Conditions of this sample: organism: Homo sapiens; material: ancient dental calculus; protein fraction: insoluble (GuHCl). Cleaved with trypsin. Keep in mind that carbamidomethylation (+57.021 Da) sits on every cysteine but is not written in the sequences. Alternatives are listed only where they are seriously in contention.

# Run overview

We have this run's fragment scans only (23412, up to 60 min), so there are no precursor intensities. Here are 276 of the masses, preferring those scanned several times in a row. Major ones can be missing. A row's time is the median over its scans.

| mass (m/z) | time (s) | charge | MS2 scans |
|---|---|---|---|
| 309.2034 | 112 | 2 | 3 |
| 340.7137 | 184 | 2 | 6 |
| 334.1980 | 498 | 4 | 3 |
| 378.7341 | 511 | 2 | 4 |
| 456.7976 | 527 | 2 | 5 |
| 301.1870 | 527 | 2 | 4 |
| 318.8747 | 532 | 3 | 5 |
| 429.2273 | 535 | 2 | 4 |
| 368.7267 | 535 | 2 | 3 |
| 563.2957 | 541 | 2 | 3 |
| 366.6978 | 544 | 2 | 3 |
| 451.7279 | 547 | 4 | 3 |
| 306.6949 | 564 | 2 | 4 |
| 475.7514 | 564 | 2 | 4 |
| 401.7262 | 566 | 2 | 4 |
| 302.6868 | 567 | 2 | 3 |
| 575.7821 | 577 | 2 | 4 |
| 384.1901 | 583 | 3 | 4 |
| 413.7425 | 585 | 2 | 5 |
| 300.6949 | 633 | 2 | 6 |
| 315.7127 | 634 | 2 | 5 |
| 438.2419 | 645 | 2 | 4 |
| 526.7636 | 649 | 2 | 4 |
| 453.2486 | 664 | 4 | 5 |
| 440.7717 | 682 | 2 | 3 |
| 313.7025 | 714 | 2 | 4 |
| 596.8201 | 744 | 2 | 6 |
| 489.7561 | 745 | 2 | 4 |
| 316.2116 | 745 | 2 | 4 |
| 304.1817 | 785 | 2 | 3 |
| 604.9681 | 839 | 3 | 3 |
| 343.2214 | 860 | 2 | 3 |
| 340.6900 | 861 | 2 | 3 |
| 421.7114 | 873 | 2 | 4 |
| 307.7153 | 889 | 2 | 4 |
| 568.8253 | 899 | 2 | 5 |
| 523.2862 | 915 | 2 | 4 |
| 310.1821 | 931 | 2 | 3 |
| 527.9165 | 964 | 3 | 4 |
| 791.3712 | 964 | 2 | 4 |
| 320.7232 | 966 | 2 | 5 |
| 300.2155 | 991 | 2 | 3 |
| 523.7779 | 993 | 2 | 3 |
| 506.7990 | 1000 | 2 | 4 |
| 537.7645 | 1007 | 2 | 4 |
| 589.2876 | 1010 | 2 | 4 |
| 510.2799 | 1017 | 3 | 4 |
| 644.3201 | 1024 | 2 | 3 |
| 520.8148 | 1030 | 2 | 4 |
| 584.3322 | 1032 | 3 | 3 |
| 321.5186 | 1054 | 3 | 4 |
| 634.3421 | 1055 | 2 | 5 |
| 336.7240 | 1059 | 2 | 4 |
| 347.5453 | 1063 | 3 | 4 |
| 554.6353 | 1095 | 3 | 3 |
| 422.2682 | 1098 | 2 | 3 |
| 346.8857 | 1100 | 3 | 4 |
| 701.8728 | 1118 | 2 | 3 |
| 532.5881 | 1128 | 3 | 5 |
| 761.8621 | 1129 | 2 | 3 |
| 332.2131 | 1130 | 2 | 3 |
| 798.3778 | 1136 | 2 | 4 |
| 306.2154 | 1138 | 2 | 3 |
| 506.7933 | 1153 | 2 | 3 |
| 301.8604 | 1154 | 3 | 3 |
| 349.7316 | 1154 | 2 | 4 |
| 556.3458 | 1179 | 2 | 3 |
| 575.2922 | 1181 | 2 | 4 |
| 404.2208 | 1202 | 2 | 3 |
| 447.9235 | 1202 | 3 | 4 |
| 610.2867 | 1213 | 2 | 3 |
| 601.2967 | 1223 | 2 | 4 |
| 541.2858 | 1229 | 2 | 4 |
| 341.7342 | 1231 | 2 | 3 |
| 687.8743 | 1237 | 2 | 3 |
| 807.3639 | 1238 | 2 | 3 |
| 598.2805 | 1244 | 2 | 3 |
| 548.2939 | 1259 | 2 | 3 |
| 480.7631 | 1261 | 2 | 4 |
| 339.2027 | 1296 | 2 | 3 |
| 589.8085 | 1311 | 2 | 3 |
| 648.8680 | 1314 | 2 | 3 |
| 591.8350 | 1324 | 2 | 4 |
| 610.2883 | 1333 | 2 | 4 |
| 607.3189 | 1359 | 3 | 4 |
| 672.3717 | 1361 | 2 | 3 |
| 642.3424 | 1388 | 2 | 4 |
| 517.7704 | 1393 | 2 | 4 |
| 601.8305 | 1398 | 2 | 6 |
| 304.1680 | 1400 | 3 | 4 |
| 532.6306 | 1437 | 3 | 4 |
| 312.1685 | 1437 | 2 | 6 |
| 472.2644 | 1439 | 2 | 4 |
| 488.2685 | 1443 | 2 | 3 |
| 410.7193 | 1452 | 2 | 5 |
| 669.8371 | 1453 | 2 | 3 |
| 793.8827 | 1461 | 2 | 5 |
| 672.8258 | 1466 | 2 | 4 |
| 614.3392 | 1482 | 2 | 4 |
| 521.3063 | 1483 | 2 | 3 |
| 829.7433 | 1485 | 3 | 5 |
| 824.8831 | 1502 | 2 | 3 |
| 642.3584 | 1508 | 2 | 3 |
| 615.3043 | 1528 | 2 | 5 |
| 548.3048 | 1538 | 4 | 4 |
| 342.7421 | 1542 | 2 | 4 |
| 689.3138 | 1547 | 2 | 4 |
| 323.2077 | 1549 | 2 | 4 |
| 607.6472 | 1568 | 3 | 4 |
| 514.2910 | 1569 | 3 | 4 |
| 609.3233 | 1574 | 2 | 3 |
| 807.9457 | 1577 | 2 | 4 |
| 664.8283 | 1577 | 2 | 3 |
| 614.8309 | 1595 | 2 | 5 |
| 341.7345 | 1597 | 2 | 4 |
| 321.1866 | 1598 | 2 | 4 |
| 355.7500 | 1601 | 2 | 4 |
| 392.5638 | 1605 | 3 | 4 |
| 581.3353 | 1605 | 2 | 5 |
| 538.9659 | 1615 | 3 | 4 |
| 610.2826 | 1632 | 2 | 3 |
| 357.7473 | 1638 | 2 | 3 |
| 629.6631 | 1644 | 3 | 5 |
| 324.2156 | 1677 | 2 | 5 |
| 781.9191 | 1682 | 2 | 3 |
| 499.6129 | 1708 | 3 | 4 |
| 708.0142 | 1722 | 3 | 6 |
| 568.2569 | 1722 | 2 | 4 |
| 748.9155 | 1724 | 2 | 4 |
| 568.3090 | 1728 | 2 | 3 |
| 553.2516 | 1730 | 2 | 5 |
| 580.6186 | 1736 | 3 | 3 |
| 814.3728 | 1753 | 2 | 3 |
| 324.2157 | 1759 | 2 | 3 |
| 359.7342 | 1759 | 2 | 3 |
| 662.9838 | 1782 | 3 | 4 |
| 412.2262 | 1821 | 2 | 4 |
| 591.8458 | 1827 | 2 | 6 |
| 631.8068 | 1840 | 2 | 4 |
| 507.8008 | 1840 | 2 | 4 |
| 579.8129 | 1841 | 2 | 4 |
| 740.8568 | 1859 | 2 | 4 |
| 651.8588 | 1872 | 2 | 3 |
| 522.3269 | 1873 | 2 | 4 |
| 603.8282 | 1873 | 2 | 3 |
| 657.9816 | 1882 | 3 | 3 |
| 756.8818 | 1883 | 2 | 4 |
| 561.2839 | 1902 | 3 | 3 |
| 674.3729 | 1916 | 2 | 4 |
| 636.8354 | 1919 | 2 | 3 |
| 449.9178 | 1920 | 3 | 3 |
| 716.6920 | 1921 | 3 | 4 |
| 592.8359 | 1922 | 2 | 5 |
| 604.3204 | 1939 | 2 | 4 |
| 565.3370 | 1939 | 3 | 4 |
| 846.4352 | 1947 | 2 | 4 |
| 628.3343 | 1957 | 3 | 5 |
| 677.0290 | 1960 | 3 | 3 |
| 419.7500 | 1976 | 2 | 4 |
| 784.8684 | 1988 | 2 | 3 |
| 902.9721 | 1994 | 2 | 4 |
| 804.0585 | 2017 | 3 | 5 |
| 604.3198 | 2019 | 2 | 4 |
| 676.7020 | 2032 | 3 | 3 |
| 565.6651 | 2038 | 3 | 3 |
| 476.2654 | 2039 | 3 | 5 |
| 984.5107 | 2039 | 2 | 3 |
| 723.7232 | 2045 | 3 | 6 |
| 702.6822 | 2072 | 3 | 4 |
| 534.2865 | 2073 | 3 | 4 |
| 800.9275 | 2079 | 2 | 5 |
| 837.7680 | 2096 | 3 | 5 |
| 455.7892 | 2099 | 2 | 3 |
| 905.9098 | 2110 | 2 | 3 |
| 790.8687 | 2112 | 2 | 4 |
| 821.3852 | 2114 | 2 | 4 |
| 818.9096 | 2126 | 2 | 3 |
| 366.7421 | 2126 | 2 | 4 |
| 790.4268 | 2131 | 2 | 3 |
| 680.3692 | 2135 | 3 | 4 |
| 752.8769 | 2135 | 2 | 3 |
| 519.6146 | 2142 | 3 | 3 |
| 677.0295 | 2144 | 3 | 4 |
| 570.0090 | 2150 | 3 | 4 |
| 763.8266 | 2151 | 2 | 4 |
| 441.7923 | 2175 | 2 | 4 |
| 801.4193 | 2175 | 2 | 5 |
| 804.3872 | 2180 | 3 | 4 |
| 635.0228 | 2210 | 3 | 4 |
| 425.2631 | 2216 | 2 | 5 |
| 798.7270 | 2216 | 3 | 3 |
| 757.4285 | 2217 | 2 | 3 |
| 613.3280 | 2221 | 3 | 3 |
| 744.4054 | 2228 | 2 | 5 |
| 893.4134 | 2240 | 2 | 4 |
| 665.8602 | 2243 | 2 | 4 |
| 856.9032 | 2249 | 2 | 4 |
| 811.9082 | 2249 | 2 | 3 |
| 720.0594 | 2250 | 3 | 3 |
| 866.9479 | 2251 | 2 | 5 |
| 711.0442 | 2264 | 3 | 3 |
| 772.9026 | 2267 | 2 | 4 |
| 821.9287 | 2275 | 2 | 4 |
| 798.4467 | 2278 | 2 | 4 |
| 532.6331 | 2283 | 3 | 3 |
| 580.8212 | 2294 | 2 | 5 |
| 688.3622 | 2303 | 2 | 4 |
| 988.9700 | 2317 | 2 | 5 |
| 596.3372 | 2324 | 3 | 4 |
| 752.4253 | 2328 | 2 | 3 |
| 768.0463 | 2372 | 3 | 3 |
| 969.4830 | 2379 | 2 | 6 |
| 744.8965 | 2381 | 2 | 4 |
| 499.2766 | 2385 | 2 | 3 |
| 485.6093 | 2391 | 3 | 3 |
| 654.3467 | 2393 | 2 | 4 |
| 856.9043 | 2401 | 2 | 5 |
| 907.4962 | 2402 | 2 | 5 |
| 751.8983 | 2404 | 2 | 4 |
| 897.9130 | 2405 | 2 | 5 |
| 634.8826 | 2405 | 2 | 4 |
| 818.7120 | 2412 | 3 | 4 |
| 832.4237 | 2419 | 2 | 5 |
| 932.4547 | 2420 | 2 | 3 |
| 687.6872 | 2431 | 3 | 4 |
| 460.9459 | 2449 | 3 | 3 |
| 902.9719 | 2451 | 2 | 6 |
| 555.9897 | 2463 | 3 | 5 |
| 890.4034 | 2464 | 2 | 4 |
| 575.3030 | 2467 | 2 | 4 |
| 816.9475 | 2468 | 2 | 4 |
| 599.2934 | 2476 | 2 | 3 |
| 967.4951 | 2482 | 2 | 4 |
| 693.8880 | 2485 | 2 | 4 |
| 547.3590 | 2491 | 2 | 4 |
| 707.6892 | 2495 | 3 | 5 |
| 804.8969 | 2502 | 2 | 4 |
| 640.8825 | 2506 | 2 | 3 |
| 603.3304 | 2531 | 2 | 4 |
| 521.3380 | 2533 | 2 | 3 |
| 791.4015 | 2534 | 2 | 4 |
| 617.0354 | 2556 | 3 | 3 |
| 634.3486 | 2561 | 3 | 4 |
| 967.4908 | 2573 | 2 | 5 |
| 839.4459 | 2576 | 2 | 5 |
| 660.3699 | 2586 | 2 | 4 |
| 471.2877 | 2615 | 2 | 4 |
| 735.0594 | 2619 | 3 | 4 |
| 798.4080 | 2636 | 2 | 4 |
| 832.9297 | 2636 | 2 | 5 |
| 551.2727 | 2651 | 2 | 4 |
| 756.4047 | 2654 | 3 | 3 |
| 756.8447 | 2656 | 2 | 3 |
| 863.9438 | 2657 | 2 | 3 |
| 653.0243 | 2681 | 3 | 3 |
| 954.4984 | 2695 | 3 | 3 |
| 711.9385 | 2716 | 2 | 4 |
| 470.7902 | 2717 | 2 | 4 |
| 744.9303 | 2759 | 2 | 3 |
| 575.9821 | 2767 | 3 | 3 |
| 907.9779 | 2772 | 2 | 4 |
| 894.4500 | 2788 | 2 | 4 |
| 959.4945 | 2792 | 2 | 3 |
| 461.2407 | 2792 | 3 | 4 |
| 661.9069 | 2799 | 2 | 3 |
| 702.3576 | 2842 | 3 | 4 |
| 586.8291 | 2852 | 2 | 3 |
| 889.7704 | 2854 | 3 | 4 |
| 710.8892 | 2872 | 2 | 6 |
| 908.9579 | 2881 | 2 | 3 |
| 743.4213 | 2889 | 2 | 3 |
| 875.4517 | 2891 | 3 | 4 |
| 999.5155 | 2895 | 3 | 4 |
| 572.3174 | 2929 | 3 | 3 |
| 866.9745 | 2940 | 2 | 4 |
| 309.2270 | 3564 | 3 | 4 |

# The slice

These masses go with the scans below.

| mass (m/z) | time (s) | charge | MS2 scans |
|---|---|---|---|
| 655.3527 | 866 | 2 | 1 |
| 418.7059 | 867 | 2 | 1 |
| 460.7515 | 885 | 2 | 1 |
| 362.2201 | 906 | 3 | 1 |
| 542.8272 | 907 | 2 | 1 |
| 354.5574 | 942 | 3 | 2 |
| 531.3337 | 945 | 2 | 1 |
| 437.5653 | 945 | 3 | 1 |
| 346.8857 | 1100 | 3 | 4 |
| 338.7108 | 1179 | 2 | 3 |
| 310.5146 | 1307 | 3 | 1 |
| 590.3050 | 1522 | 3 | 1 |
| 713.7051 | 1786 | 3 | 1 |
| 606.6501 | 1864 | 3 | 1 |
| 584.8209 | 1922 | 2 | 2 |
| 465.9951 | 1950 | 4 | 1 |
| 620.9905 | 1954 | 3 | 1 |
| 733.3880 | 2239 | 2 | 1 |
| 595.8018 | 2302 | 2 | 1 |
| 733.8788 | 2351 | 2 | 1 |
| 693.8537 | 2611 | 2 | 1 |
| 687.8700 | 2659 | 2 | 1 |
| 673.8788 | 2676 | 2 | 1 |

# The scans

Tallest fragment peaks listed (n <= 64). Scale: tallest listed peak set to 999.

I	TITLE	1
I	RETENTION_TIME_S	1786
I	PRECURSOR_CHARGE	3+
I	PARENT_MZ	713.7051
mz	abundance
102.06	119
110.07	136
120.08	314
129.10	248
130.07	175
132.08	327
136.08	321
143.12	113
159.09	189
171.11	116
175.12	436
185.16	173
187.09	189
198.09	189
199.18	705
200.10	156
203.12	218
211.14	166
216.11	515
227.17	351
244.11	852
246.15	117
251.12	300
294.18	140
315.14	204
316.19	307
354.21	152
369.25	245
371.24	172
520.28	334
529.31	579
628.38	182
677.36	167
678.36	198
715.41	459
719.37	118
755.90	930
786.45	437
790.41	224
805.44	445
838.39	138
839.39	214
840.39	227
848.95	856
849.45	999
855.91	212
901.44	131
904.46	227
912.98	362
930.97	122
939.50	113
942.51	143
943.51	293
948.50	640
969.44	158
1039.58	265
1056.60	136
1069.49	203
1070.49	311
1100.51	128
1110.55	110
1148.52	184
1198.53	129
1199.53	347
Leading candidate: GWAQSVGEREPGVASVSAPVR, probability 99%
Annotation:
mz,ion
102.06,E immonium
143.12,int VA-CO
159.09,W immonium
171.11,int VA
175.12,y1
200.10,int AQ
216.11,a2
244.11,b2
315.14,b3
354.21,y3-NH3
371.24,y3
529.31,y5
628.38,y6
715.41,y7
755.90,y15++
786.45,y8
805.44,y16++
848.95,y17++
849.45,y17++ 13C
904.46,y18-NH3++
912.98,y18++
939.50,y19-H2O++
948.50,y19++
1039.58,y11
1100.51,b10

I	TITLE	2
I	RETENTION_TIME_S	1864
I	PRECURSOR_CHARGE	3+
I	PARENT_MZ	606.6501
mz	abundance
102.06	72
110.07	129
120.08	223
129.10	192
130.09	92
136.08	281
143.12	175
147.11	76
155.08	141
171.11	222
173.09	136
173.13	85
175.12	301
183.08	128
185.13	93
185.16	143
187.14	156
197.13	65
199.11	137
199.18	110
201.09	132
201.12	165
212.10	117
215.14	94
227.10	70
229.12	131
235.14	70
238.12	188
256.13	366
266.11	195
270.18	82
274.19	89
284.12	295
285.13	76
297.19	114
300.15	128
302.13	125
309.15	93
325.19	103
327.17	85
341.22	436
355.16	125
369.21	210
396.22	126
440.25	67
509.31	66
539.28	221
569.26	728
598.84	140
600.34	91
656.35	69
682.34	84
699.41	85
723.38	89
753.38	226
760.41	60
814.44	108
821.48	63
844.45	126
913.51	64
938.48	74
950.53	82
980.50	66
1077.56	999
Leading candidate: EATAPTGIPGGIAIPHCR, probability 99%
Annotation:
mz,ion
102.06,a1
110.07,H immonium
173.09,a2
175.12,y1
183.08,b2-H2O
201.09,b2
212.10,int PGG
238.12,int PTG-H2O
256.13,int PTG
284.12,b3-H2O
285.13,y4++
302.13,b3
325.19,int GIPG
327.17,int APTG
355.16,b4-H2O
369.21,int PTGI
396.22,int PGGIA
509.31,int PGGIAI
539.28,y10++
569.26,y4
682.34,y5
723.38,y14++
753.38,y6
980.50,y9
1077.56,y10

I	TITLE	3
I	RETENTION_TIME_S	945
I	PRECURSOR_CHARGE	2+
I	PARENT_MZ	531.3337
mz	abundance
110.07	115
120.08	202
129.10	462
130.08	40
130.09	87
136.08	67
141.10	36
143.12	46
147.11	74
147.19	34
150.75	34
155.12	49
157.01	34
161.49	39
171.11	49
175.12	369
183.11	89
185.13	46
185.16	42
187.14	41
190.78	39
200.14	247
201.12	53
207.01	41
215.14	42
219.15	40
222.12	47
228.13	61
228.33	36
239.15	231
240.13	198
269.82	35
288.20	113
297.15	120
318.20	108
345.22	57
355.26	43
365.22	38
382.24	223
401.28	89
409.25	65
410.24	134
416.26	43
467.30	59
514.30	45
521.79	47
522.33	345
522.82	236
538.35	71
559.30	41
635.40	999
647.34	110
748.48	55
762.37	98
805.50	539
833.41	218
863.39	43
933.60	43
Leading candidate: QKGLPHLLR, probability 99%
Annotation:
mz,ion
110.07,H immonium
143.12,int GL-CO
171.11,int GL
175.12,y1
239.15,b2-H2O
240.13,b2-NH3
288.20,y2
297.15,b3-NH3
318.20,y5++
401.28,y3
409.25,b4-H2O
410.24,b4-NH3
467.30,y8++
522.33,precursor-H2O++
522.82,precursor-NH3++
538.35,y4
635.40,y5
748.48,y6
805.50,y7
933.60,y8

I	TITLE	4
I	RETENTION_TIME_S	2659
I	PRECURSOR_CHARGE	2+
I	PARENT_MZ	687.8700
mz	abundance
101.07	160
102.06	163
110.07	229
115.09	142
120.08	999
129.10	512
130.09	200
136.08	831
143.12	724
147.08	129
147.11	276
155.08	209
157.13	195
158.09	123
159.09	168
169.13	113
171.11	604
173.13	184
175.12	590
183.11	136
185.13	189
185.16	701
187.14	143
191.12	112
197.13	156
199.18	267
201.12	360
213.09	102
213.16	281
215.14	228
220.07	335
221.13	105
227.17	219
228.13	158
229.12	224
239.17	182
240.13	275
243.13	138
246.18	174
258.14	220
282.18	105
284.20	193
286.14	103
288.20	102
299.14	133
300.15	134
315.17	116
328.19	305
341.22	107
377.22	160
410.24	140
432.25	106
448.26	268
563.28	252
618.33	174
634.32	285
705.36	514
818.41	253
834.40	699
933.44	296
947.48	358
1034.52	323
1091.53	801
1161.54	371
Leading candidate: unidentified

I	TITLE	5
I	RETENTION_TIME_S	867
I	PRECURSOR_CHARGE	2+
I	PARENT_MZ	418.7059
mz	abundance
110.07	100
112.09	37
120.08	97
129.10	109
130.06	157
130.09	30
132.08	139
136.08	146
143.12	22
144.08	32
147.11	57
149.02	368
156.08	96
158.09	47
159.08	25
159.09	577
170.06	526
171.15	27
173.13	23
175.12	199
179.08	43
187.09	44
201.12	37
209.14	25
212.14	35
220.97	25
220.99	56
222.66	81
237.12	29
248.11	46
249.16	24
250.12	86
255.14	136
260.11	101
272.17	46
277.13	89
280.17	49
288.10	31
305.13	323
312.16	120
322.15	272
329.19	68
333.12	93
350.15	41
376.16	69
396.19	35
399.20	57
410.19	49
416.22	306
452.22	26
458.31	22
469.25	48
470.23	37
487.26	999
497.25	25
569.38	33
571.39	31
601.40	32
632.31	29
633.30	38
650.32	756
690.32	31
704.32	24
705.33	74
Leading candidate: WYASGPR, probability 99%
Annotation:
mz,ion
112.09,R-NH3 immonium
136.08,Y immonium
158.09,y1-NH3
159.08,int AS
159.09,W immonium
175.12,y1
255.14,y2-NH3
272.17,y2
312.16,y3-NH3
322.15,a2
329.19,y3
350.15,b2
399.20,y4-NH3
410.19,precursor-NH3++
416.22,y4
469.25,y5-H2O
470.23,y5-NH3
487.26,y5
632.31,y6-H2O
633.30,y6-NH3
650.32,y6

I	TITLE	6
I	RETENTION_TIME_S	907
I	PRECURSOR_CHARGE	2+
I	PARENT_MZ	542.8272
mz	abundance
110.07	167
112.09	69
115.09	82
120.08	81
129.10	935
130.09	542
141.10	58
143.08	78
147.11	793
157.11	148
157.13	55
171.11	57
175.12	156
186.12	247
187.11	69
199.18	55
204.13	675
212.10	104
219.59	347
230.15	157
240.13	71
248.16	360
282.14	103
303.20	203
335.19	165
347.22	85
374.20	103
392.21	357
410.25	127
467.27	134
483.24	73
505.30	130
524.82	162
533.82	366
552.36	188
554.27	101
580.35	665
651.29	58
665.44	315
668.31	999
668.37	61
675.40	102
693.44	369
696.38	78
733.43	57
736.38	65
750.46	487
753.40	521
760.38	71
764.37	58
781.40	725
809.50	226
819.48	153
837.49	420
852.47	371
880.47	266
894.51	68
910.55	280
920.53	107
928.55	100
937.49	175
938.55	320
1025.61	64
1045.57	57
Leading candidate: RGPVGLIGSTK, probability 99%
Annotation:
mz,ion
112.09,R-NH3 immonium
129.10,y1-H2O
130.09,y1-NH3
147.11,y1
171.11,int GL
230.15,y2-H2O
248.16,y2
335.19,y3
347.22,b7++
374.20,y4-H2O
392.21,y4
410.25,b4
467.27,b5
505.30,y5
533.82,precursor-H2O++
552.36,a6
580.35,b6
665.44,a7
675.40,y7
693.44,b7
733.43,b8-NH3
750.46,b8
809.50,a9
819.48,b9-H2O
837.49,b9
910.55,a10
920.53,b10-H2O
928.55,y10
938.55,b10

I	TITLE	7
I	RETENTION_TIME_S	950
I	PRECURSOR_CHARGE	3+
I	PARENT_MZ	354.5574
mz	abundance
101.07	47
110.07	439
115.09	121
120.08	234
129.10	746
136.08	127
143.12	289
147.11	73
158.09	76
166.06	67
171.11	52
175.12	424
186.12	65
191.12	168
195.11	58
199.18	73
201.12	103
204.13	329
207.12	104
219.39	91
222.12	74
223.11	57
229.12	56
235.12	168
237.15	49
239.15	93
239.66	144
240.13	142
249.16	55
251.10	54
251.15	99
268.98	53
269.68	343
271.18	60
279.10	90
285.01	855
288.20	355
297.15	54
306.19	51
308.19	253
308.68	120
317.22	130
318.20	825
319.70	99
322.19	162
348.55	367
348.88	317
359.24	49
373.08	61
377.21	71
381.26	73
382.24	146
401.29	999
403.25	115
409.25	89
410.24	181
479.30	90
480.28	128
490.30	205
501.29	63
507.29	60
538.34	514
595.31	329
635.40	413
Same neutral mass as scan 3, at another charge and at about the same time. The peaks in common include scan 3's y1, y2, y3, y4, y5 and y5++.
Leading candidate: QKGLPHLLR, probability 99%
Annotation:
mz,ion
101.07,a1
110.07,H immonium
120.08,b2-H2O++
143.12,int GL-CO
158.09,y1-NH3
171.11,int GL
175.12,y1
186.12,int KG
207.12,int PH-CO
235.12,int PH
239.15,b2-H2O
240.13,b2-NH3
251.15,int HL
269.68,y4++
271.18,y2-NH3
288.20,y2
297.15,b3-NH3
318.20,y5++
322.19,b6-H2O++
348.55,precursor-H2O+++
348.88,precursor-NH3+++
401.29,y3
403.25,y7++
409.25,b4-H2O
410.24,b4-NH3
507.29,b5-NH3
538.34,y4
635.40,y5

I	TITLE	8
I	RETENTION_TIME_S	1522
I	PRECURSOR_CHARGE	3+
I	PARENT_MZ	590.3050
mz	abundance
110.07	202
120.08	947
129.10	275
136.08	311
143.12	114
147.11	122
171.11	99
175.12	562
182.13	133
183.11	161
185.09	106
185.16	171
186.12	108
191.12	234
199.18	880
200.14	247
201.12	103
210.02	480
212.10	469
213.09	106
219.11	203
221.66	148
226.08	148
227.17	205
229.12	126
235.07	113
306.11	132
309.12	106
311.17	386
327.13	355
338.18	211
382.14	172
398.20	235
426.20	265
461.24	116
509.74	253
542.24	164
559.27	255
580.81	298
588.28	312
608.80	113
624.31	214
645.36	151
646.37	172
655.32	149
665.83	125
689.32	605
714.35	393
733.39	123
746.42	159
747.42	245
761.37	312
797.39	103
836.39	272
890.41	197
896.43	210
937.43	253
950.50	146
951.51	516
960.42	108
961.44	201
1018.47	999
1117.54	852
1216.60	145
Leading candidate: ILDPNVVGAEHYNTAR, probability 99%
Annotation:
mz,ion
110.07,H immonium
136.08,Y immonium
175.12,y1
199.18,a2
227.17,b2
311.17,int PNV
327.13,int DPN
426.20,int DPNV
461.24,y4
509.74,y9++
559.27,y10++
608.80,y11++
624.31,y5
665.83,y12++
714.35,y13++
761.37,y6
890.41,y7
961.44,y8
1018.47,y9
1117.54,y10
1216.60,y11

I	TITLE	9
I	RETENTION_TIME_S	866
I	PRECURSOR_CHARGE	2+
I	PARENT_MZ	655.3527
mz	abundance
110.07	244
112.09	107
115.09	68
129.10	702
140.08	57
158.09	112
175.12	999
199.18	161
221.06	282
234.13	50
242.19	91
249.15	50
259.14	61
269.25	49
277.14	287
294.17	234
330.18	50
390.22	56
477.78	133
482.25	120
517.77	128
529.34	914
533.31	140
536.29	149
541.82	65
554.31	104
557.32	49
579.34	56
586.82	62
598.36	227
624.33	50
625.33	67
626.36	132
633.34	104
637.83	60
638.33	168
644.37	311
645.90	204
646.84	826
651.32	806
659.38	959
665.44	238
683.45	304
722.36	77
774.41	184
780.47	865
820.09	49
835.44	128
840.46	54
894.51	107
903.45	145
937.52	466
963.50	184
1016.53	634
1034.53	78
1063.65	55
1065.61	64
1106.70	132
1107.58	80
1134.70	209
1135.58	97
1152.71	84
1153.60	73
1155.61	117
Leading candidate: HRIEDALQATR, probability 99%
Annotation:
mz,ion
110.07,H immonium
112.09,R-NH3 immonium
158.09,y1-NH3
175.12,y1
259.14,y2-NH3
277.14,b2-NH3
294.17,b2
330.18,y3-NH3
390.22,b3-NH3
482.25,b8++
517.77,b9++
536.29,b4
586.82,y10++
646.84,precursor-NH3++
651.32,b5
659.38,y6
722.36,b6
774.41,y7
835.44,b7
903.45,y8
963.50,b8
1016.53,y9
1034.53,b9
1107.58,a10
1135.58,b10
1155.61,y10-NH3

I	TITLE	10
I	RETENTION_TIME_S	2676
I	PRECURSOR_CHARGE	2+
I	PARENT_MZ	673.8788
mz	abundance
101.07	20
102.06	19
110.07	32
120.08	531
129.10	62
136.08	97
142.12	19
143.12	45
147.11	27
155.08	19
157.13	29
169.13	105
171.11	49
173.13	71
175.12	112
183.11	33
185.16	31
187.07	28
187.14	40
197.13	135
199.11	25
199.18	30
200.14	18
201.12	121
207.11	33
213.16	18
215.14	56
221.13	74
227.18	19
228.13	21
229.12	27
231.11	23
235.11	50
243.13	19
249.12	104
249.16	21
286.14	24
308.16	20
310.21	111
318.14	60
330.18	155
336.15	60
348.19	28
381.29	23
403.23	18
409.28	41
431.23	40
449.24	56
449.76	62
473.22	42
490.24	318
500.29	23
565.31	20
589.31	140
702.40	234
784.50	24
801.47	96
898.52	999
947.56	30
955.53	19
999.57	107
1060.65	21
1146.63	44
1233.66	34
Leading candidate: LSFTPVLVPMSR, probability 99%
Annotation:
mz,ion
120.08,F immonium
169.13,int PV-CO
171.11,int TP-CO
173.13,a2
175.12,y1
183.11,b2-H2O
185.16,int VL-CO
197.13,int PV
199.11,int TP
201.12,b2
207.11,int SF-CO
213.16,int VL
221.13,int FT-CO
231.11,int FT-H2O
235.11,int SF
249.12,int FT
310.21,int PVL
318.14,int SFT-H2O
330.18,b3-H2O
336.15,int SFT
348.19,b3
409.28,int PVLV
431.23,b4-H2O
449.24,b4
449.76,y8++
473.22,y4-NH3
490.24,y4
500.29,y9++
589.31,y5
702.40,y6
801.47,y7
898.52,y8
999.57,y9
1146.63,y10
1233.66,y11

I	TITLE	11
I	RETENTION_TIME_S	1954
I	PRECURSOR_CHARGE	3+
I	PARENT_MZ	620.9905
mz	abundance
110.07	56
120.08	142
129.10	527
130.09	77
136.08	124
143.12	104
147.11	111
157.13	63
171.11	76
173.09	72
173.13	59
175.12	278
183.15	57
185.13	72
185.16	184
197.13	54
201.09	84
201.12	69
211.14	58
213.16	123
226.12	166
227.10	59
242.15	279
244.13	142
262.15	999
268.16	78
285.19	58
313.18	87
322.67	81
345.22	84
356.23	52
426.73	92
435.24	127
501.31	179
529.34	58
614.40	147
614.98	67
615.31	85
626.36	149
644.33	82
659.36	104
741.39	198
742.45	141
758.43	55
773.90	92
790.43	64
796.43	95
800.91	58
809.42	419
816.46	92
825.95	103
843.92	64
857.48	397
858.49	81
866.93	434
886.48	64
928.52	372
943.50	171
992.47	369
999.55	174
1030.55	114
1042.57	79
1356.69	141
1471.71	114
Leading candidate: KN[+0.9840]AGILRDFGGSPIGN[+0.9840]SR, probability 90%
Annotation:
mz,ion
120.08,F immonium
175.12,y1
226.12,b2-H2O
227.10,b2-NH3
242.15,int AGI
244.13,b2
262.15,y2
268.16,int PIG
322.67,y6++
426.73,b8-NH3++
435.24,b8++
614.98,precursor-H2O+++
615.31,precursor-NH3+++
773.90,y15++
800.91,y16-NH3++
809.42,y16++
843.92,b17++
866.93,y17++
992.47,y10

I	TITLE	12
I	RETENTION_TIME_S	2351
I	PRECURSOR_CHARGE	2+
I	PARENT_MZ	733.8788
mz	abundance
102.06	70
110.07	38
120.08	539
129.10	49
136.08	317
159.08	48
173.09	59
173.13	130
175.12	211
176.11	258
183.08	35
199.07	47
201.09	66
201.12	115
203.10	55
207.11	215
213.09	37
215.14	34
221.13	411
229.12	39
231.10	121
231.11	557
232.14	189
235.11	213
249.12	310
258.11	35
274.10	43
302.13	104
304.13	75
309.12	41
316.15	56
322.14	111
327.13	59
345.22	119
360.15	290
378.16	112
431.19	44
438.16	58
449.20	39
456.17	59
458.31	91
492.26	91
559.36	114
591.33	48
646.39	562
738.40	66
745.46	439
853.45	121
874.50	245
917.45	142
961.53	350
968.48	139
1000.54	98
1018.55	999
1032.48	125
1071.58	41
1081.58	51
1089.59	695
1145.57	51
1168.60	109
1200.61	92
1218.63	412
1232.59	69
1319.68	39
Leading candidate: FTQ[+0.9840]AGSEVSTLLGR, probability 99%
Annotation:
mz,ion
102.06,E immonium
120.08,F immonium
173.09,int Q[+0.9840]A-CO
175.12,y1
201.09,int Q[+0.9840]A
201.12,int EV-CO
203.10,int TQ[+0.9840]-CO
213.09,int TQ[+0.9840]-H2O
215.14,int TL
221.13,a2
229.12,int EV
231.10,int TQ[+0.9840]
231.11,b2-H2O
232.14,y2
249.12,b2
258.11,int Q[+0.9840]AG
274.10,int GSE
302.13,int TQ[+0.9840]A
316.15,int SEV
345.22,y3
360.15,b3-H2O
378.16,b3
431.19,b4-H2O
449.20,b4
458.31,y4
559.36,y5
646.39,y6
745.46,y7
874.50,y8
961.53,y9
1000.54,y10-H2O
1018.55,y10
1071.58,y11-H2O
1089.59,y11
1200.61,y12-H2O
1218.63,y12
1319.68,y13

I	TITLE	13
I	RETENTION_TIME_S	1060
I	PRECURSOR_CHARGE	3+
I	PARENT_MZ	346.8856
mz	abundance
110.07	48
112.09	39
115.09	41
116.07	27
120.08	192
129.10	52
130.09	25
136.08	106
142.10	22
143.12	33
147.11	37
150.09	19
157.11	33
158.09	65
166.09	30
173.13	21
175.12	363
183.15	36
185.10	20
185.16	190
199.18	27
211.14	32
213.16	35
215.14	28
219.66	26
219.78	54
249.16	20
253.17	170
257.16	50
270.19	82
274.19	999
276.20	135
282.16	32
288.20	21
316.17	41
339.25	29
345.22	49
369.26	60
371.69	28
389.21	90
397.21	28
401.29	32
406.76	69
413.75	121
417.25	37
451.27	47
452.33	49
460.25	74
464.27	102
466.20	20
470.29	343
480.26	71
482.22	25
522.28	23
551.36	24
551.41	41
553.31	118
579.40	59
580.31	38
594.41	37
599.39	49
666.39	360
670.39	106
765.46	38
Leading candidate: VLRPLADVR, probability 99%
Annotation:
mz,ion
112.09,R-NH3 immonium
157.11,y1-H2O
158.09,y1-NH3
175.12,y1
183.15,int PL-CO
185.16,a2
211.14,int PL
213.16,b2
257.16,y2-NH3
270.19,int LR
274.19,y2
369.26,b3
389.21,y3
397.21,int PLAD
413.75,y7++
460.25,y4
470.29,y8++
579.40,b5
670.39,y6
765.46,b7

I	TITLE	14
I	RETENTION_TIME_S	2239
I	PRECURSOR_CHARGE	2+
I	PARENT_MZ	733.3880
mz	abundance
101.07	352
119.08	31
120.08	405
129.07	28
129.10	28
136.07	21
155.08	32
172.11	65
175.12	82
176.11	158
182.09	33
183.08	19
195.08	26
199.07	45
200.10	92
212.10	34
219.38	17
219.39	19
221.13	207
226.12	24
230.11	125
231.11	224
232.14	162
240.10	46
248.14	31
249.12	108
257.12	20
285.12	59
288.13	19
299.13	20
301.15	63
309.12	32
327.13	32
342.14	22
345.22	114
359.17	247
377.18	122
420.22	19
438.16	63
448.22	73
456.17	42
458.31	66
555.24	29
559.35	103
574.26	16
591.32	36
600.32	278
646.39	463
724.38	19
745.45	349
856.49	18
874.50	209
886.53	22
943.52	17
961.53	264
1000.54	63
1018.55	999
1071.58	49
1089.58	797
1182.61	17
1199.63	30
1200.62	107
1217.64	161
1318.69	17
Relative to scan 12, the neutral mass is about 0.98 Da lighter. Recurring here: that scan's y4, y5, y6, y7, y8, y9, y10 and y11. Moved by the same mass: scan 12's b3 to 377.18, b4 to 448.22, y12 to 1217.64, y13 to 1318.69.
Leading candidate: FTQAGSEVSTLLGR, probability 99%
Annotation:
mz,ion
101.07,Q immonium
120.08,F immonium
129.07,int AG
172.11,int QA-CO
175.12,y1
200.10,int QA
212.10,int TQ-H2O
221.13,a2
230.11,int TQ
231.11,b2-H2O
232.14,y2
249.12,b2
257.12,int QAG
301.15,int TQA
345.22,y3
359.17,b3-H2O
377.18,b3
420.22,a4
448.22,b4
458.31,y4
559.35,y5
574.26,b6-H2O
600.32,y12-H2O++
646.39,y6
724.38,precursor-H2O++
745.45,y7
856.49,y8-H2O
874.50,y8
943.52,y9-H2O
961.53,y9
1000.54,y10-H2O
1018.55,y10
1071.58,y11-H2O
1089.58,y11
1199.63,y12-H2O
1200.62,y12-NH3
1217.64,y12
1318.69,y13

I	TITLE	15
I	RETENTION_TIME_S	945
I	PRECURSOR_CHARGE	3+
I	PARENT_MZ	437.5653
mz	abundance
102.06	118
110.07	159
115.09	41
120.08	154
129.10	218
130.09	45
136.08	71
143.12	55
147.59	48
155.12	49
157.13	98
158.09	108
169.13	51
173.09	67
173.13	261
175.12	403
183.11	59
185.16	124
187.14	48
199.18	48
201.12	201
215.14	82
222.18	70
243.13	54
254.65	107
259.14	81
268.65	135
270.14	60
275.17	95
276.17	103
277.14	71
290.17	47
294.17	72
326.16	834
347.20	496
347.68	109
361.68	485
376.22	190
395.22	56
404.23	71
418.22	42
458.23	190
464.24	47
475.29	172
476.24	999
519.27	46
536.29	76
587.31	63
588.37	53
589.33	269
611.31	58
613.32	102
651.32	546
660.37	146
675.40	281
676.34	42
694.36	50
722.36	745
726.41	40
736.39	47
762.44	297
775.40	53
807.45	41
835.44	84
Relative to scan 9, this peptide measures about 0.98 Da heavier. Shared peaks include scan 9's b2, b4, b5, b6, b7 and y1. Moved by the same mass, divided by the ion's charge: that scan's y6 to 660.37, y7 to 775.40, y10++ to 587.31.
Leading candidate: HRIEDALQ[+0.9840]ATR, probability 99%
Annotation:
mz,ion
102.06,E immonium
110.07,H immonium
147.59,b2++
158.09,y1-NH3
173.09,int AT
175.12,y1
215.14,int IE-CO
243.13,int IE
259.14,y2-NH3
268.65,b4++
276.17,y2
277.14,b2-NH3
294.17,b2
326.16,b5++
347.20,y3
361.68,b6++
418.22,b7++
458.23,y4-H2O
476.24,y4
519.27,b4-NH3
536.29,b4
587.31,y10++
589.33,y5
651.32,b5
660.37,y6
694.36,a6
722.36,b6
775.40,y7
807.45,a7
835.44,b7

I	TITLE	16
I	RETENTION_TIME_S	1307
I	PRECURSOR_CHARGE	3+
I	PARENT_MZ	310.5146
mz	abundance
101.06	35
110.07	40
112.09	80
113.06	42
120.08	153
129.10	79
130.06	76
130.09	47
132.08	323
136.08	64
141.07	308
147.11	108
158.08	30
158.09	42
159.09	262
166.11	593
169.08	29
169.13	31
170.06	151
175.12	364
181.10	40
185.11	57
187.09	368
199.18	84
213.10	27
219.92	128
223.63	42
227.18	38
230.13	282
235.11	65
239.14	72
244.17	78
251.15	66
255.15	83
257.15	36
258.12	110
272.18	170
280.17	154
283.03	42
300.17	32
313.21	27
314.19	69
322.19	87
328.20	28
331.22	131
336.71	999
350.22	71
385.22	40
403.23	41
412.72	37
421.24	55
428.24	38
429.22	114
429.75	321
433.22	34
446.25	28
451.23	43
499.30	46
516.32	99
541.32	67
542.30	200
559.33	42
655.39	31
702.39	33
Leading candidate: AWILDRR, probability 99%
Annotation:
mz,ion
112.09,R-NH3 immonium
158.09,y1-NH3
159.09,W immonium
166.11,y2++
175.12,y1
199.18,int IL-CO
223.63,y3++
227.18,int IL
230.13,a2
258.12,b2
272.18,int WI-CO
280.17,y4++
300.17,int WI
313.21,y2-H2O
314.19,y2-NH3
328.20,y5-NH3++
331.22,y2
336.71,y5++
385.22,int LDR
421.24,y6-NH3++
428.24,y3-H2O
429.22,y3-NH3
429.75,y6++
446.25,y3
541.32,y4-H2O
542.30,y4-NH3
559.33,y4
655.39,y5-NH3

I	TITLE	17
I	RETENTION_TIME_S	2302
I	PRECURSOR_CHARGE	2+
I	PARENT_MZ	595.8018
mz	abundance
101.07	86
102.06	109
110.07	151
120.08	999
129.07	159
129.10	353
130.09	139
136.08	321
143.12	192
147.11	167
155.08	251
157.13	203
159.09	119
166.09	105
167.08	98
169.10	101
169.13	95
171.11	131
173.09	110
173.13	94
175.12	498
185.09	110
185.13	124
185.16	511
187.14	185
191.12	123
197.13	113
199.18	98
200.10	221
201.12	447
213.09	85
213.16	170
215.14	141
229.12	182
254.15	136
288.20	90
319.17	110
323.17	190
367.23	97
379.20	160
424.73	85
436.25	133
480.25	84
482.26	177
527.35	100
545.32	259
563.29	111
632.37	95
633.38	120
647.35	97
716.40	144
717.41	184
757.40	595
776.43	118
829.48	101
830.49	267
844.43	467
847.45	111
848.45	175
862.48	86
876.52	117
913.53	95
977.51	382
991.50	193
Leading candidate: AGAFSPDLAWR, probability 99%
Annotation:
mz,ion
101.07,a2
120.08,F immonium
129.07,b2
159.09,W immonium
175.12,y1
200.10,b3
379.20,y6++
545.32,y4
757.40,y6
844.43,y7
991.50,y8

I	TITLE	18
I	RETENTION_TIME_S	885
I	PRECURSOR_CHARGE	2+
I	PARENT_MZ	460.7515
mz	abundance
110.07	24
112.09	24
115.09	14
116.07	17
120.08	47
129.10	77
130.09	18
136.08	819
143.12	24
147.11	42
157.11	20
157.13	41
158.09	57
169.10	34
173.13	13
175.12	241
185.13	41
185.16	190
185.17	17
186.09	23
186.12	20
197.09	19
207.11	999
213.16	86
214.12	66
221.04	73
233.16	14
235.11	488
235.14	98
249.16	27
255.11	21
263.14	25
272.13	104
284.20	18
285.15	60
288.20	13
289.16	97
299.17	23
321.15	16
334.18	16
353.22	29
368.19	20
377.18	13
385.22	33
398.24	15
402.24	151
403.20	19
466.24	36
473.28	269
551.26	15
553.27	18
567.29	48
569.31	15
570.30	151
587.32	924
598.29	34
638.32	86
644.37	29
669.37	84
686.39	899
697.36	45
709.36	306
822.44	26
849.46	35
Leading candidate: AYVNAINR, probability 70%; alternatively AYVNALNR, probability 30%
Annotation under the best match:
mz,ion
112.09,R-NH3 immonium
136.08,Y immonium
157.11,y1-H2O
157.13,int AI-CO
158.09,y1-NH3
175.12,y1
185.13,int AI
186.09,int NA
186.12,int VN-CO
207.11,a2
214.12,int VN
235.11,b2
235.14,int YV-CO
263.14,int YV
272.13,y2-NH3
285.15,int VNA
289.16,y2
299.17,int NAI
334.18,b3
377.18,int YVN
385.22,y3-NH3
398.24,int VNAI
402.24,y3
473.28,y4
570.30,y5-NH3
587.32,y5
669.37,y6-NH3
686.39,y6
849.46,y7

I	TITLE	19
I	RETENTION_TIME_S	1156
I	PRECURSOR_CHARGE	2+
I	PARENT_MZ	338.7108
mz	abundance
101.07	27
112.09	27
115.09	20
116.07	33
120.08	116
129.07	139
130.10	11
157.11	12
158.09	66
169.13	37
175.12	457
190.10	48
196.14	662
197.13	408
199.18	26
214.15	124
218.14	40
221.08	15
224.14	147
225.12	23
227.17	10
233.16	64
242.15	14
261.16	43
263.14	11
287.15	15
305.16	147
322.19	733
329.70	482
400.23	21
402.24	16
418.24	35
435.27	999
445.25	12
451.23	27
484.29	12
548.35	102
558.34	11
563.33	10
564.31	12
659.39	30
Leading candidate: no reliable match

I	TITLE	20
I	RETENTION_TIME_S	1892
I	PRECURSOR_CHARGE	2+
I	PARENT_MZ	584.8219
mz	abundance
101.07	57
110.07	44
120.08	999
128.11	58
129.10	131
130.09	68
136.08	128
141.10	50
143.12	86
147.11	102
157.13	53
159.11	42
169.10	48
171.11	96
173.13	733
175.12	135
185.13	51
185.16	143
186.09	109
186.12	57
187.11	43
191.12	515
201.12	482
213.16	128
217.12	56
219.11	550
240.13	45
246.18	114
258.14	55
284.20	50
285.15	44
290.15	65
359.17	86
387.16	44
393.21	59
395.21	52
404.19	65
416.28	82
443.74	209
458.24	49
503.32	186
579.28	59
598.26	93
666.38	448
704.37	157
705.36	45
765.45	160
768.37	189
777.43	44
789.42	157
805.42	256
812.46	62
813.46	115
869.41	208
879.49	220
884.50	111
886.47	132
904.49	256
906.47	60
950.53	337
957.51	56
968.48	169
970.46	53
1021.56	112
Leading candidate: GLNAFYN[+0.9840]IKK, probability 40%
Annotation:
mz,ion
120.08,F immonium
129.10,y1-H2O
130.09,y1-NH3
136.08,Y immonium
143.12,a2
147.11,y1
171.11,b2
285.15,b3
503.32,y4
666.38,y5

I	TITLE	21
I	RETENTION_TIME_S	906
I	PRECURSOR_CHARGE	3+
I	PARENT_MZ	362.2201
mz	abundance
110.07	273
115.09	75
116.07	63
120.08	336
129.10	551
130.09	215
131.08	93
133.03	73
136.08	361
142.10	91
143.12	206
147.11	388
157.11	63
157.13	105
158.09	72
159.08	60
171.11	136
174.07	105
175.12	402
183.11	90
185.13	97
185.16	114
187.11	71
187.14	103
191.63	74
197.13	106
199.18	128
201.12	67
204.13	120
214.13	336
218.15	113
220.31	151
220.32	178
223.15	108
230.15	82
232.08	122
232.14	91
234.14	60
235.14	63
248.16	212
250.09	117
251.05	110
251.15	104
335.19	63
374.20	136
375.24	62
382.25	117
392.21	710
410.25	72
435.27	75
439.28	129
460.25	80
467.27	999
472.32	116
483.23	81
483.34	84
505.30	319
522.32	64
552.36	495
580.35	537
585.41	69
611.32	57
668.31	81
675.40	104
The same neutral mass as scan 6, in a different charge state and at about the same time. The peaks in common include that scan's b5, b6, y1, y2, y3, y4, y5 and y7.
Leading candidate: RGPVGLIGSTK, probability 99%
Annotation:
mz,ion
116.07,y2-NH3++
129.10,y1-H2O
130.09,y1-NH3
147.11,y1
214.13,b2
230.15,y2-H2O
248.16,y2
335.19,y3
374.20,y4-H2O
382.25,a4
392.21,y4
410.25,b4
439.28,a5
467.27,b5
505.30,y5
552.36,a6
580.35,b6
675.40,y7

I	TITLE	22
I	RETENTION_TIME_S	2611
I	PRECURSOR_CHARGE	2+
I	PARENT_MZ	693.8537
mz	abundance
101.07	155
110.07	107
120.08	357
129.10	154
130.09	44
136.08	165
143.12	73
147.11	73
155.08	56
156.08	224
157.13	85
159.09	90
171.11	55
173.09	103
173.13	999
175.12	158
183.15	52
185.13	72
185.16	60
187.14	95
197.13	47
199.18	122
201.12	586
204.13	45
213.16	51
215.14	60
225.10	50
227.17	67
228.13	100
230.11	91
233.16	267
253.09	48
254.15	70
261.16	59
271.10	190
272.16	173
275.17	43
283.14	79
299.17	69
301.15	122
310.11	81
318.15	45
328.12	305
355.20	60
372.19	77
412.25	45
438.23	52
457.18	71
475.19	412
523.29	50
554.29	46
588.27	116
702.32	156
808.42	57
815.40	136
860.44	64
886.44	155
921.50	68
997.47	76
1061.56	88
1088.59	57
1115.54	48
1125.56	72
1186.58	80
Leading candidate: TVATQALNIFGDH, probability 99%
Annotation:
mz,ion
101.07,Q immonium
110.07,H immonium
120.08,F immonium
143.12,int VA-CO
155.08,int AT-H2O
156.08,y1
157.13,int AL-CO
171.11,int VA
173.09,int AT
173.13,a2
185.13,int AL
201.12,b2
228.13,int LN
230.11,int TQ
233.16,int IF-CO
253.09,y2-H2O
254.15,b3-H2O
261.16,int IF
271.10,y2
272.16,b3
283.14,int ATQ-H2O
299.17,int ALN
301.15,int ATQ
310.11,y3-H2O
328.12,y3
355.20,b4-H2O
372.19,int ATQA
412.25,int ALNI
457.18,y4-H2O
475.19,y4
554.29,b6-H2O
588.27,y5
702.32,y6
815.40,y7
886.44,y8
997.47,y9-NH3
1115.54,y10
1186.58,y11

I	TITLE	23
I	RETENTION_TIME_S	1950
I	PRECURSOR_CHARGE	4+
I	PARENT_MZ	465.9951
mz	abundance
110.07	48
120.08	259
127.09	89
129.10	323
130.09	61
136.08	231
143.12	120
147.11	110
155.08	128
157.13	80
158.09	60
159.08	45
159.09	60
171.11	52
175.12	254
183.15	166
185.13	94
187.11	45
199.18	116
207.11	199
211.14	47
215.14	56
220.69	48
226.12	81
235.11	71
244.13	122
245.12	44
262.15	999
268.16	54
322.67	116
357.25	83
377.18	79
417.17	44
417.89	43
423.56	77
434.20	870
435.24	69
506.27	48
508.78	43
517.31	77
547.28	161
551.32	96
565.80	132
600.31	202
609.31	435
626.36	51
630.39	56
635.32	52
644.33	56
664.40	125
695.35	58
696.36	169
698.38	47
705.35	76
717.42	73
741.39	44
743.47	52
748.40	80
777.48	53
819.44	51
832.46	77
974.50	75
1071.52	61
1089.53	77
The same neutral mass as scan 11, in a different charge state and at about the same time. Recurring here: scan 11's b2, b8++, y1, y2 and y6++.
Leading candidate: KN[+0.9840]AGILRDFGGSPIGN[+0.9840]SR, probability 95%
Annotation:
mz,ion
120.08,F immonium
143.12,int GI-CO
158.09,y1-NH3
171.11,int GI
175.12,y1
183.15,int PI-CO
211.14,int PI
226.12,b2-H2O
244.13,b2
245.12,y2-NH3
262.15,y2
268.16,int PIG
322.67,y6++
377.18,y3
417.17,y4-NH3
434.20,y4
435.24,b8++
508.78,b9++
547.28,y5
565.80,b11++
600.31,b12-H2O++
609.31,b12++
644.33,y6

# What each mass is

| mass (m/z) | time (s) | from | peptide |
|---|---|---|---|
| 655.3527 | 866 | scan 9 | HRIEDALQATR |
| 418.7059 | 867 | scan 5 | WYASGPR |
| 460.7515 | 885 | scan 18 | AYVNAINR (I or L uncertain) |
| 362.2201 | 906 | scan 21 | RGPVGLIGSTK |
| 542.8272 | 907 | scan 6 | RGPVGLIGSTK |
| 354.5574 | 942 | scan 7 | QKGLPHLLR |
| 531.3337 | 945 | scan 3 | QKGLPHLLR |
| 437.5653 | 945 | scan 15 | HRIEDALQ[+0.9840]ATR |
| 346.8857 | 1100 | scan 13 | VLRPLADVR |
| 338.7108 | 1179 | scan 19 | unknown |
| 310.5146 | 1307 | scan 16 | AWILDRR |
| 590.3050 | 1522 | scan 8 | ILDPNVVGAEHYNTAR |
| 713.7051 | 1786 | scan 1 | GWAQSVGEREPGVASVSAPVR |
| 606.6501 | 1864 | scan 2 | EATAPTGIPGGIAIPHCR |
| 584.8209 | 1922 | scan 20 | GLNAFYN[+0.9840]IKK (only a guess) |
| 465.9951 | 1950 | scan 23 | KN[+0.9840]AGILRDFGGSPIGN[+0.9840]SR |
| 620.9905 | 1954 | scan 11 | KN[+0.9840]AGILRDFGGSPIGN[+0.9840]SR |
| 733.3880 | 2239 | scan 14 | FTQAGSEVSTLLGR |
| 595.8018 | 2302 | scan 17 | AGAFSPDLAWR |
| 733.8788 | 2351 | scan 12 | FTQ[+0.9840]AGSEVSTLLGR |
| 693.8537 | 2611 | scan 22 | TVATQALNIFGDH |
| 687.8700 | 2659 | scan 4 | unknown |
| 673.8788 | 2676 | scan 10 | LSFTPVLVPMSR |